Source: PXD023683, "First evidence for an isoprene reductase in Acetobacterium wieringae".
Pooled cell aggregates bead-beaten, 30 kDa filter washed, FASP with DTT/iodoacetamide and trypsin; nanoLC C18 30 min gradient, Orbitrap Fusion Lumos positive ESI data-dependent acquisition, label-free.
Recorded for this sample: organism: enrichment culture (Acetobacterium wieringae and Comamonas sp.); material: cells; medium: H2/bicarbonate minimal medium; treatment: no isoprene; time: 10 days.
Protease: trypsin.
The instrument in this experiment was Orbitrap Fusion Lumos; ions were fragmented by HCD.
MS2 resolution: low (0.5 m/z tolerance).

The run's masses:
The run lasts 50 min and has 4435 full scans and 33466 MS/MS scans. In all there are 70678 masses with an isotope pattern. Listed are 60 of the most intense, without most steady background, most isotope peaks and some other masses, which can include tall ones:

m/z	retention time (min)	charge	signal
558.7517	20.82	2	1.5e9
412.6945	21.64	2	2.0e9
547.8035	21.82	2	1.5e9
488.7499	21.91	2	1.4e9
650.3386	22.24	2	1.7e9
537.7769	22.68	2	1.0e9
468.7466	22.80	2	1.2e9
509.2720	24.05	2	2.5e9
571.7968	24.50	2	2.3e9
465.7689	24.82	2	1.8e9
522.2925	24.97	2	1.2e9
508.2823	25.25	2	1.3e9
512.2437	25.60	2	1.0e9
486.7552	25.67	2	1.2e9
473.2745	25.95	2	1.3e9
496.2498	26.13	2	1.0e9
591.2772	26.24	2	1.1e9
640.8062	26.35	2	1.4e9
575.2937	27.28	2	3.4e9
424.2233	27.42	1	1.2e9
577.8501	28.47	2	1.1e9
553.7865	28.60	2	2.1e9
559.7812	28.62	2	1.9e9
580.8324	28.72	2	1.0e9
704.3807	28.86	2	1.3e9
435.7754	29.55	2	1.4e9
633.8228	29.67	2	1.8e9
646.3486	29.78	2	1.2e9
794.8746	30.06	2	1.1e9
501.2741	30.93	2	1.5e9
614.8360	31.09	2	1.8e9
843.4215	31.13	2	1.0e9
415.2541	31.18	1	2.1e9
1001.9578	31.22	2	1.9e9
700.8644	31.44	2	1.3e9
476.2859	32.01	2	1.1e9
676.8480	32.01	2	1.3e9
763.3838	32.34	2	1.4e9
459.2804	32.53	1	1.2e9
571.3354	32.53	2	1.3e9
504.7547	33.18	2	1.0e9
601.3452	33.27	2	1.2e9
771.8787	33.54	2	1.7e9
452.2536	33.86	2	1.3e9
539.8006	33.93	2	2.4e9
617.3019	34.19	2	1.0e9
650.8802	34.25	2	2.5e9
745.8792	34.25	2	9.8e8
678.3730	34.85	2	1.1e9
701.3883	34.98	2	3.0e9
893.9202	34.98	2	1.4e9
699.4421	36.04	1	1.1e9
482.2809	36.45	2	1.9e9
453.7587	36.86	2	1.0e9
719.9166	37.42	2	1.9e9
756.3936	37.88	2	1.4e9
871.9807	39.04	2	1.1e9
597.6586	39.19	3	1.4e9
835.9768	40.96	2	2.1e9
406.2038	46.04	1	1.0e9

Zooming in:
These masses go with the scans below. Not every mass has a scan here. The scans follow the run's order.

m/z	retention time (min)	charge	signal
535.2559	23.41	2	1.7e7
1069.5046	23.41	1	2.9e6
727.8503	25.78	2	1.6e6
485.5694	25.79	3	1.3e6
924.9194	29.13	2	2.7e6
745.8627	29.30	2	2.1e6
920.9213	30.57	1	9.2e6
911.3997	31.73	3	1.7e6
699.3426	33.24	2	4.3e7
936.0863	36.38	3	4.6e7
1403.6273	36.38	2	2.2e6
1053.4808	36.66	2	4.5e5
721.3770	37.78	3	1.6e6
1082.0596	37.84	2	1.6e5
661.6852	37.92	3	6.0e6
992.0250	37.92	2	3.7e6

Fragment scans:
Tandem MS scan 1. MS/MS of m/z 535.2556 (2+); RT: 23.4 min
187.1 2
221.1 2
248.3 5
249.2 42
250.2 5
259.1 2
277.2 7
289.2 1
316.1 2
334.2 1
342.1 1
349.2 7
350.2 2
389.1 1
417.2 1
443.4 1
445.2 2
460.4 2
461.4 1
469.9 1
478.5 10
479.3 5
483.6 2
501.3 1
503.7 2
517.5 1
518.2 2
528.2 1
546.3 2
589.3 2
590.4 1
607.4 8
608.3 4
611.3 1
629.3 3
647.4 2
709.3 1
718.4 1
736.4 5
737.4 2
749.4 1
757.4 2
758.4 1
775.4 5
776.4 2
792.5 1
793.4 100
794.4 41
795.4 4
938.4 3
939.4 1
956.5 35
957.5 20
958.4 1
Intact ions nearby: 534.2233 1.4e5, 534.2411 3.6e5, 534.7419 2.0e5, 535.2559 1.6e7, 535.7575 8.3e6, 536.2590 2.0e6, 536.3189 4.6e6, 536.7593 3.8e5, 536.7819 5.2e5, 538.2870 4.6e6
Likeliest peptide: LYGEEETTK
Confidence: firm, 99%
Peaks accounted for: 248.3: y2+ +TK, 349.2: y3+ +T, 607.4: y5+ +EE, 736.4: y6+ +E, 793.4: y7+ +G, 956.5: y8+ +Y, 277.2: b2+ +LY, 775.4: y7-H2O+, 938.4: y8-H2O+, 249.2: a2+, 478.5: y4+ or y8++, 350.2: y3+ M+1, 608.3: y5+ M+1, 737.4: y6+ M+1, 794.4: y7+ M+1, 939.4: y8-H2O+ M+1, 957.5: y8+ M+1

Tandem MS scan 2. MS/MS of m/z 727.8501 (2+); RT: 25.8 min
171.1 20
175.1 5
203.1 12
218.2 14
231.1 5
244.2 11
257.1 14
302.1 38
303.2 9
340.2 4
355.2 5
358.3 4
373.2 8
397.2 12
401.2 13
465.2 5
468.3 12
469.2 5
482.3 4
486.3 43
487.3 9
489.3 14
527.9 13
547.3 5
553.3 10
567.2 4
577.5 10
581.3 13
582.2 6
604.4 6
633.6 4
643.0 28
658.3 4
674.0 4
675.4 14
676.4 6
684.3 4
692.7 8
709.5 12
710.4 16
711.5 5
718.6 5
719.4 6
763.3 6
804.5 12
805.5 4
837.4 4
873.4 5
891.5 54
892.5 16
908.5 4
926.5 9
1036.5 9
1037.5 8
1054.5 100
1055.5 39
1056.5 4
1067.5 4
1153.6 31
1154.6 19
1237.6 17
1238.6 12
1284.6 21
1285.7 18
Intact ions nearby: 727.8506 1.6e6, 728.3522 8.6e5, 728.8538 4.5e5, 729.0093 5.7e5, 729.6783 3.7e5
Likeliest peptide: AVMVYSEADRDAK
Confidence: firm, 99%
Peaks accounted for: 218.2: y2+ +AK, 489.3: y4+ +RD, 604.4: y5+ +D, 675.4: y6+ +A, 804.5: y7+ +E, 891.5: y8+ +S, 1054.5: y9+ +Y, 527.9: y9++, 1153.6: y10+ +V, 577.5: y10++, 1284.6: y11+ +M, 643.0: y11++, 171.1: b2+ +AV, 302.1: b3+ +M, 401.2: b4+ +V, 1237.6: b11+, 658.3: y6-NH3+, 873.4: y8-H2O+, 1036.5: y9-H2O+, 547.3: b5-NH3+, 763.3: b7-NH3+, 373.2: a4+, 676.4: y6+ M+1, 805.5: y7+ M+1, 892.5: y8+ M+1, 1055.5: y9+ M+1, 1154.6: y10+ M+1, 1238.6: b11+ M+1, 1285.7: y11+ M+1

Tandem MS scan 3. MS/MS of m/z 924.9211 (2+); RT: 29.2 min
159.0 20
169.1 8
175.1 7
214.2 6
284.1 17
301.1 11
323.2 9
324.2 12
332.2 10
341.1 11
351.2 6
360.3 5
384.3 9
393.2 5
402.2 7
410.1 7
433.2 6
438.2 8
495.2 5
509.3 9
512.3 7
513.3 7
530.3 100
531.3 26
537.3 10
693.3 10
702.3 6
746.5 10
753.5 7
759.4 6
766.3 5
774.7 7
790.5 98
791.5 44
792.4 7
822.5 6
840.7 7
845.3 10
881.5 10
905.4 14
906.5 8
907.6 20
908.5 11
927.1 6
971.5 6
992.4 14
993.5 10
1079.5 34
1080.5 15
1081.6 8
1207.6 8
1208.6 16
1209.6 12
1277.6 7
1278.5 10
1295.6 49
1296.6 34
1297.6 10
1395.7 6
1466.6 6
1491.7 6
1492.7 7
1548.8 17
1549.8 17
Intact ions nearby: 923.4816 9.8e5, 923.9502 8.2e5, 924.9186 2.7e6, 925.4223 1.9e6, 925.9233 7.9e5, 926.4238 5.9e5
Likeliest peptide: WNGPVSESSDPYPTGQK
Confidence: firm, 99%
Peaks accounted for: 332.2: y3+ +GQK, 433.2: y4+ +T, 530.3: y5+ +P, 693.3: y6+ +Y, 790.5: y7+ +P, 905.4: y8+ +D, 992.4: y9+ +S, 1079.5: y10+ +S, 1208.6: y11+ +E, 1295.6: y12+ +S, 1491.7: y14+ +PV, 746.5: y14++, 1548.8: y15+ +G, 301.1: b2+ +WN, 512.3: y5-H2O+, 1277.6: y12-H2O+, 1278.5: y12-NH3+, 284.1: b2-NH3+, 341.1: b3-NH3+, 438.2: b4-NH3+, 537.3: b5-NH3+, 753.5: b7-NH3+, 531.3: y5+ M+1, 791.5: y7+ M+1, 906.5: y8+ M+1, 993.5: y9+ M+1, 1080.5: y10+ M+1, 1209.6: y11+ M+1, 1296.6: y12+ M+1, 1492.7: y14+ M+1, 1549.8: y15+ M+1

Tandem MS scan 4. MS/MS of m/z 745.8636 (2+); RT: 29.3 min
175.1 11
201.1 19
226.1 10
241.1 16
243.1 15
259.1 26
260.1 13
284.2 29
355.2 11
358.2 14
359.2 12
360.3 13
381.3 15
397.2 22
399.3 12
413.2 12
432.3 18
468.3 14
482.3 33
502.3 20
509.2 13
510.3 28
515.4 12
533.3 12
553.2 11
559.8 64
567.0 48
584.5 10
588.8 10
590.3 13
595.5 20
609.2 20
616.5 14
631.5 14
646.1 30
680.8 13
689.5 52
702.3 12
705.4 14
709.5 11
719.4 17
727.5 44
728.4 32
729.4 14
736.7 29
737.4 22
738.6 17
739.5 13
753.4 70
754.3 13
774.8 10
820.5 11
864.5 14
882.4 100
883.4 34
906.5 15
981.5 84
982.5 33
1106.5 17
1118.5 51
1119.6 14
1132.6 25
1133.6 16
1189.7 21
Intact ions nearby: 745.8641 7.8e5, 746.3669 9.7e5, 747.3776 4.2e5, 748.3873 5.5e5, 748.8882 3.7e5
Likeliest peptide: ISTAHVEYETANR
Confidence: firm, 99%
Peaks accounted for: 175.1: y1+ +R, 360.3: y3+ +AN, 590.3: y5+ +ET, 753.4: y6+ +Y, 882.4: y7+ +E, 981.5: y8+ +V, 1118.5: y9+ +H, 559.8: y9++, 1189.7: y10+ +A, 595.5: y10++, 646.1: y11++ +T, 689.5: y12++ +S, 201.1: b2+ +IS, 510.3: b5+ +TAH, 609.2: b6+ +V, 284.2: b3-H2O+, 355.2: b4-H2O+, 482.3: a5+ or y8-H2O++, 754.3: y6+ M+1, 883.4: y7+ M+1, 982.5: y8+ M+1, 1119.6: y9+ M+1

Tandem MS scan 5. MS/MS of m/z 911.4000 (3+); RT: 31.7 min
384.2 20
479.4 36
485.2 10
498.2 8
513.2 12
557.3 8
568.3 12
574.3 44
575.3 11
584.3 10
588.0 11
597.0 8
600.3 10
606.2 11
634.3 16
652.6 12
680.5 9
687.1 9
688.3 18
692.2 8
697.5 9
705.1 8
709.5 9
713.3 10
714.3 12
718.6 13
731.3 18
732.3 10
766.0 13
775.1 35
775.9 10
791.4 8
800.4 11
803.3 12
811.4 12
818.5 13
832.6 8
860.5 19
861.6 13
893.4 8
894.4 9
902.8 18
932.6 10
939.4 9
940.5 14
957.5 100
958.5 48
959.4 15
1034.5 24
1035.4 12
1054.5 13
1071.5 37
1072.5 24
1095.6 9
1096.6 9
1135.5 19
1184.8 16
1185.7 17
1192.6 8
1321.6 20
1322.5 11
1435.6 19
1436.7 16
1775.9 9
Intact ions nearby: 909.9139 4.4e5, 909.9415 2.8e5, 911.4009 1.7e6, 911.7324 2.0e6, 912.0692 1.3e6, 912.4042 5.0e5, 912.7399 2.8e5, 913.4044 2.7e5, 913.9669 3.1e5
Likeliest peptide: HNNFSMSTDTGENLLNPGDNPSENK
Confidence: firm, 99%
Peaks accounted for: 574.3: y5+, 688.3: y6+ +N, 803.3: y7+ +D, 860.5: y8+ +G, 957.5: y9+ +P, 479.4: y9++, 1071.5: y10+ +N, 513.2: b4+, 600.3: b5+ +S, 731.3: b6+ +M, 818.5: b7+ +S, 1034.5: b9+ +TD, 1135.5: b10+ +T, 568.3: b10++, 1192.6: b11+ +G, 597.0: b11++, 1321.6: b12+ +E, 1435.6: b13+ +N, 718.6: b13++, 775.1: b14++ +L, 1775.9: b16+ +LN, 939.4: y9-H2O+, 940.5: y9-NH3+, 1054.5: y10-NH3+, 697.5: y13-H2O++, 713.3: b6-H2O+, 714.3: b6-NH3+, 800.4: b7-H2O+, 709.5: b13-H2O++, 766.0: b14-H2O++, 575.3: y5+ M+1, 732.3: b6+ M+1, 861.6: y8+ M+1, 958.5: y9+ M+1, 1035.4: b9+ M+1, 1072.5: y10+ M+1, 1322.5: b12+ M+1, 1436.7: b13+ M+1

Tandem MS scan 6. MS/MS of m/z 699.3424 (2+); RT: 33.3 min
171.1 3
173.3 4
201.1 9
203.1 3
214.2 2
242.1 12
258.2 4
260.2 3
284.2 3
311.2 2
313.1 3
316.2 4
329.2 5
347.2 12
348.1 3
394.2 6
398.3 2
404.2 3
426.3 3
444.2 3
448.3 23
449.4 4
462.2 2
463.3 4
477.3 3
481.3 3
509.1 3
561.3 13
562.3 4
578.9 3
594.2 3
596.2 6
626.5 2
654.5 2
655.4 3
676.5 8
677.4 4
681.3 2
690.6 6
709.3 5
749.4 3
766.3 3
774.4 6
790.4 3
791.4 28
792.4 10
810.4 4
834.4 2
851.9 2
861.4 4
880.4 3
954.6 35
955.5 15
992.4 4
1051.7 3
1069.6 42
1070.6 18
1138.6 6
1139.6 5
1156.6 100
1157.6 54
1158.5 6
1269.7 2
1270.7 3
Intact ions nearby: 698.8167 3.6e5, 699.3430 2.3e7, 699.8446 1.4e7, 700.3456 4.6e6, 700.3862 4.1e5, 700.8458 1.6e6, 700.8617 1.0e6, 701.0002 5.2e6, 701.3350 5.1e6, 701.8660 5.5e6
Likeliest peptide: AGISDYDDITSLK
Confidence: firm, 99%
Peaks accounted for: 260.2: y2+ +LK, 347.2: y3+ +S, 448.3: y4+ +T, 561.3: y5+ +I, 676.5: y6+ +D, 791.4: y7+ +D, 954.6: y8+ +Y, 1069.6: y9+ +D, 1156.6: y10+ +S, 578.9: y10++, 1269.7: y11+ +I, 242.1: b3+ +AGI, 444.2: b5+ +SD, 774.4: y7-NH3+, 311.2: b4-H2O+, 426.3: b5-H2O+, 214.2: a3+, 449.4: y4+ M+1, 562.3: y5+ M+1, 677.4: y6+ M+1, 792.4: y7+ M+1, 955.5: y8+ M+1, 1070.6: y9+ M+1, 1157.6: y10+ M+1

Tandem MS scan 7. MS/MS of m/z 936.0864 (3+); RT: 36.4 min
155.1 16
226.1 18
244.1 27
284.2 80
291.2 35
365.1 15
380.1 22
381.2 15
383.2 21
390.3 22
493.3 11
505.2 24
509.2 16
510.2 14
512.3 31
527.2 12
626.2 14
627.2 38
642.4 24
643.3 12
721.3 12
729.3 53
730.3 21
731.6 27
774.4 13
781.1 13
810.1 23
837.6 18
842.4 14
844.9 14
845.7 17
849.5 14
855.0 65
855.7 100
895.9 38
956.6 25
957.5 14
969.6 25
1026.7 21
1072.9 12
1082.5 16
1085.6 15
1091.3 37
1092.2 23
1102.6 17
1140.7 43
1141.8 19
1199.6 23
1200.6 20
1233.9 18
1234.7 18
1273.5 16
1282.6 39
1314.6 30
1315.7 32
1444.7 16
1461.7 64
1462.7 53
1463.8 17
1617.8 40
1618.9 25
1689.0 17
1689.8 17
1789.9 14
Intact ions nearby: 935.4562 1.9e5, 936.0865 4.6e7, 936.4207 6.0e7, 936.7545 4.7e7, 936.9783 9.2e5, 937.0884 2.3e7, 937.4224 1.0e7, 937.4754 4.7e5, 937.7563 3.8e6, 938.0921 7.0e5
Likeliest peptide: ENPGEVEDFTAGVFDNENLSHDVSGK
Confidence: firm, 99%
Peaks accounted for: 291.2: y3+ +SGK, 390.3: y4+ +V, 505.2: y5+ +D, 642.4: y6+ +H, 729.3: y7+ +S, 956.6: y9+ +NL, 1085.6: y10+ +E, 1199.6: y11+ +N, 1314.6: y12+ +D, 1461.7: y13+ +F, 731.6: y13++, 781.1: y14++ +V, 1617.8: y15+ +G, 844.9: y16++ +A, 1789.9: y17+ +T, 895.9: y17++, 1026.7: y19++ +DF, 1091.3: y20++ +E, 1140.7: y21++ +V, 1233.9: y23++ +GE, 244.1: b2+ +EN, 527.2: b5+ +PGE, 626.2: b6+ +V, 1444.7: y13-NH3+, 226.1: b2-H2O+, 380.1: b4-H2O+, 509.2: b5-H2O+, 842.4: y8+ or a8+, 643.3: y6+ M+1, 730.3: y7+ M+1, 957.5: y9+ M+1, 1200.6: y11+ M+1, 1462.7: y13+ M+1, 1618.9: y15+ M+1

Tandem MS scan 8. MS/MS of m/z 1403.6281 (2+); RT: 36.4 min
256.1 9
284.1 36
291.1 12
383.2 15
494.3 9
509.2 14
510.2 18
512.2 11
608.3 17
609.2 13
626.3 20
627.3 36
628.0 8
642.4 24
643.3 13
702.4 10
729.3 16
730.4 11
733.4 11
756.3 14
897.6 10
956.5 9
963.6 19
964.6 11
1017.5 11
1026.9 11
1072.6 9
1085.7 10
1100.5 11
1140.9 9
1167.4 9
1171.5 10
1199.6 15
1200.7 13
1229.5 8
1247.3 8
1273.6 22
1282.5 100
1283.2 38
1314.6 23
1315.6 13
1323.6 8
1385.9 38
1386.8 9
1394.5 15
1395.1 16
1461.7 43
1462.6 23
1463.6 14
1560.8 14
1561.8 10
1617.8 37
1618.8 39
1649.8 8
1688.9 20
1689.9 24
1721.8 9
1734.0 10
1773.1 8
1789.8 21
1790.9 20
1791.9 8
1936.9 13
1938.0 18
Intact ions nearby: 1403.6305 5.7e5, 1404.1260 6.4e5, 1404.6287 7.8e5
Same neutral mass as scan 7, in a different charge state and at about the same time. Shared peaks include that scan's y7+, y9+, y10+, y11+, y12+, y13+, y15+ and y17+.
Likeliest peptide: ENPGEVEDFTAGVFDNENLSHDVSGK
Confidence: firm, 99%
Peaks accounted for: 291.1: y3+ +SGK, 642.4: y6+ +HDV, 729.3: y7+ +S, 956.5: y9+ +NL, 1085.7: y10+ +E, 1199.6: y11+ +N, 1314.6: y12+ +D, 1461.7: y13+ +F, 1560.8: y14+ +V, 1617.8: y15+ +G, 1688.9: y16+ +A, 1789.8: y17+ +T, 1936.9: y18+ +F, 1282.5: y24++, 626.3: b6+, 1017.5: b9+ +EDF, 1721.8: b16+, 509.2: b5-H2O+, 510.2: b5-NH3+, 608.3: b6-H2O+, 1100.5: b10-H2O+, 1171.5: b11-H2O+, 1229.5: b12-NH3+, 1394.5: parent-H2O++, 643.3: y6+ M+1, 1200.7: y11+ M+1, 1315.6: y12+ M+1, 1462.6: y13+ M+1, 1561.8: y14+ M+1, 1618.8: y15+ M+1, 1689.9: y16+ M+1, 1790.9: y17+ M+1, 1938.0: y18+ M+1

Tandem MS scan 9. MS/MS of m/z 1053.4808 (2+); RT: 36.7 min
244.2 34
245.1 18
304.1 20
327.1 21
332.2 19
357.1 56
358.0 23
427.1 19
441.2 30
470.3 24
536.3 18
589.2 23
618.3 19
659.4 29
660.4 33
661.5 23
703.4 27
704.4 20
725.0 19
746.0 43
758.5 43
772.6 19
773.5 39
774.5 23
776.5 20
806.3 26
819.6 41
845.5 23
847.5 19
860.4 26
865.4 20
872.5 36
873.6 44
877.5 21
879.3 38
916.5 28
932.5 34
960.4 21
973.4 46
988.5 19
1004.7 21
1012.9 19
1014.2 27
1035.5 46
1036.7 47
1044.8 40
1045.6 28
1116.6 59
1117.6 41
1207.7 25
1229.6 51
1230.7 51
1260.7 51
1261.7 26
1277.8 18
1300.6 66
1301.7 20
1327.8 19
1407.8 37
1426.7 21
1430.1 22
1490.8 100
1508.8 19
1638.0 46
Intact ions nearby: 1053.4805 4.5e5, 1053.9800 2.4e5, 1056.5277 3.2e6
Likeliest peptide: ADNFDNEALAEAAAYVHER
Confidence: firm, 99%
Peaks accounted for: 304.1: y2+ +ER, 441.2: y3+ +H, 703.4: y5+ +YV, 845.5: y7+ +AA, 916.5: y8+ +A, 1116.6: y10+ +AE, 1229.6: y11+ +L, 1300.6: y12+ +A, 772.6: y14++ +NE, 960.4: y17++ +NFD, 806.3: b7+, 877.5: b8+ +A, 659.4: b6-H2O+, 860.4: b8-NH3+, 1044.8: parent-H2O++, 1117.6: y10+ M+1, 1301.7: y12+ M+1

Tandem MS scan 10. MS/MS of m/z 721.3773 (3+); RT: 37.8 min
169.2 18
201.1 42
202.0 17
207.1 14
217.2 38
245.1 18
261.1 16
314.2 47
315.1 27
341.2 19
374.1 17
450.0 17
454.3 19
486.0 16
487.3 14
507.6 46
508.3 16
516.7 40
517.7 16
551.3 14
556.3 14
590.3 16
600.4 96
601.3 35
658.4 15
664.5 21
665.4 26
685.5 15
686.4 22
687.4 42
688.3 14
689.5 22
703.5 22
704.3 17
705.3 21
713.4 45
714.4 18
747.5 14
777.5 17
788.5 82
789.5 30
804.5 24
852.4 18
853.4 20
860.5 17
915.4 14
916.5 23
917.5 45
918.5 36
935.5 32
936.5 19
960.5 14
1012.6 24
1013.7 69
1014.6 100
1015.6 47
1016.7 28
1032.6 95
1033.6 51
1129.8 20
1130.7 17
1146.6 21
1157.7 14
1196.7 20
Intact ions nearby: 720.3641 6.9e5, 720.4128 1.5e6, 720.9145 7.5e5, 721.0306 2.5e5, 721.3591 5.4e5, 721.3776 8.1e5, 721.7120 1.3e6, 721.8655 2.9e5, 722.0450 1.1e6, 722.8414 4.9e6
Likeliest peptide: NKDEIIFGVNPFTSPENIK
Confidence: firm, 99%
Peaks accounted for: 687.4: y6+, 788.5: y7+ +T, 935.5: y8+ +F, 1032.6: y9+ +P, 516.7: y9++, 1146.6: y10+ +N, 960.5: y17++, 487.3: b4+, 713.4: b6+ +II, 860.5: b7+ +F, 917.5: b8+ +G, 341.2: b3-NH3+, 685.5: a6+, 600.4: y5+ or b5+, 688.3: y6+ M+1, 714.4: b6+ M+1, 789.5: y7+ M+1, 936.5: y8+ M+1, 1033.6: y9+ M+1

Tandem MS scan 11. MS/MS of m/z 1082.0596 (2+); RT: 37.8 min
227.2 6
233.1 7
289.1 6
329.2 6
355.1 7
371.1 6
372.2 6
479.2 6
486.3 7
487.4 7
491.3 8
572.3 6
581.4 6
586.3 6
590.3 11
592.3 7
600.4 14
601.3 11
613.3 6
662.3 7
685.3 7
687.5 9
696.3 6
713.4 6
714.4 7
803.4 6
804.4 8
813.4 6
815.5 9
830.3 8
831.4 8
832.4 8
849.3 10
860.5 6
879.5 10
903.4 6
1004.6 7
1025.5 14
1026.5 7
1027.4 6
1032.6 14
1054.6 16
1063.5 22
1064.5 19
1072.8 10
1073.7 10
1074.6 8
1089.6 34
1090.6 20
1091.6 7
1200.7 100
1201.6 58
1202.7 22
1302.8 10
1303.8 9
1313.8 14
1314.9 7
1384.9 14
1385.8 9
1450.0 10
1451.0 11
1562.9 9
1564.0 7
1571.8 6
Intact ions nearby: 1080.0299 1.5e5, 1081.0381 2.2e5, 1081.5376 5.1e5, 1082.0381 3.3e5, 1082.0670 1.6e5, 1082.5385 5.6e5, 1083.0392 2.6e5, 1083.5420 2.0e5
Likeliest peptide: NKDEIIFGVNPFTSPENIK isolated at M+1
Confidence: fair, 70%
Not ruled out: something else, speculative, 30%
Peaks accounted for: 687.5: y6+, 1032.6: y9+ +PFT, 1302.8: y12+ +GVN, 1450.0: y13+ +F, 487.4: b4+, 713.4: b6+ +II, 860.5: b7+ +F, 572.3: a5+, 600.4: y5+ or b5+, 1562.9: y14+ or b14+, 1072.8: parent-H2O++, 1303.8: y12+ M+1, 1451.0: y13+ M+1

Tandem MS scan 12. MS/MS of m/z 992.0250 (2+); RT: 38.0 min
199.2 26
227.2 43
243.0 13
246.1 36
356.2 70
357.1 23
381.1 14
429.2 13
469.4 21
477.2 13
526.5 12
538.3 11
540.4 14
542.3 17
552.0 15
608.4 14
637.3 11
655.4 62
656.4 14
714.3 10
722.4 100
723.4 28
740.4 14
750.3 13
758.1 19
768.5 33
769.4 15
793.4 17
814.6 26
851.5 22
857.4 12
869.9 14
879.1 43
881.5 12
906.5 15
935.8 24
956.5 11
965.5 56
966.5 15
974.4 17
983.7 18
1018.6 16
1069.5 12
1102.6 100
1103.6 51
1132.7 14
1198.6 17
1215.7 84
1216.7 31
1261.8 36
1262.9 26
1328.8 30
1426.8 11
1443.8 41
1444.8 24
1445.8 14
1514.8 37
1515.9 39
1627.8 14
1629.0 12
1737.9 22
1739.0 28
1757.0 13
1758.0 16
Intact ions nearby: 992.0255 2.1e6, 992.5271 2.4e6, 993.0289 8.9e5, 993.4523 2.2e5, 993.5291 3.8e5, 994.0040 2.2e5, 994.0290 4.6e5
Likeliest peptide: LLELADIIHNEPSYEVK
Confidence: firm, 99%
Peaks accounted for: 246.1: y2+ +VK, 538.3: y4+ +YE, 722.4: y6+ +PS, 851.5: y7+ +E, 965.5: y8+ +N, 1102.6: y9+ +H, 552.0: y9++, 1215.7: y10+ +I, 1328.8: y11+ +I, 1443.8: y12+ +D, 1514.8: y13+ +A, 758.1: y13++, 1627.8: y14+ +L, 814.6: y14++, 1757.0: y15+ +E, 879.1: y15++, 935.8: y16++ +L, 227.2: b2+ +LL, 356.2: b3+ +E, 469.4: b4+ +L, 540.4: b5+ +A, 655.4: b6+ +D, 768.5: b7+ +I, 881.5: b8+ +I, 1018.6: b9+ +H, 1132.7: b10+ +N, 1261.8: b11+ +E, 1445.8: b13+ +PS, 1737.9: b15+ +YE, 1198.6: y10-NH3+, 1426.8: y12-NH3+, 1739.0: y15-H2O+, 637.3: b6-H2O+, 199.2: a2+, 740.4: a7+, 608.4: y10++ or y5-NH3+, 357.1: b3+ M+1, 656.4: b6+ M+1, 723.4: y6+ M+1, 769.4: b7+ M+1, 966.5: y8+ M+1, 1103.6: y9+ M+1, 1216.7: y10+ M+1, 1262.9: b11+ M+1, 1444.8: y12+ M+1, 1515.9: y13+ M+1, 1629.0: y14+ M+1, 1758.0: y15+ M+1

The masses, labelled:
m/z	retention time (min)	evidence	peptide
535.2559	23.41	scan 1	LYGEEETTK
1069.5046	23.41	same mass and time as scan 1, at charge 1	LYGEEETTK
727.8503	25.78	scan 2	AVMVYSEADRDAK
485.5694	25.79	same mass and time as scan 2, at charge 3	AVMVYSEADRDAK
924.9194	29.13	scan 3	WNGPVSESSDPYPTGQK
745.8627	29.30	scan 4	ISTAHVEYETANR
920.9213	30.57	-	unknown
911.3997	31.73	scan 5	HNNFSMSTDTGENLLNPGDNPSENK
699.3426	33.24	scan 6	AGISDYDDITSLK
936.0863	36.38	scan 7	ENPGEVEDFTAGVFDNENLSHDVSGK
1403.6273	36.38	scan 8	ENPGEVEDFTAGVFDNENLSHDVSGK
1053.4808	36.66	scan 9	ADNFDNEALAEAAAYVHER
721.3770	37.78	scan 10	NKDEIIFGVNPFTSPENIK
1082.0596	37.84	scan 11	NKDEIIFGVNPFTSPENIK isolated at M+1 (uncertain)
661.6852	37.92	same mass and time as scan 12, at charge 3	LLELADIIHNEPSYEVK
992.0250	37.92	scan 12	LLELADIIHNEPSYEVK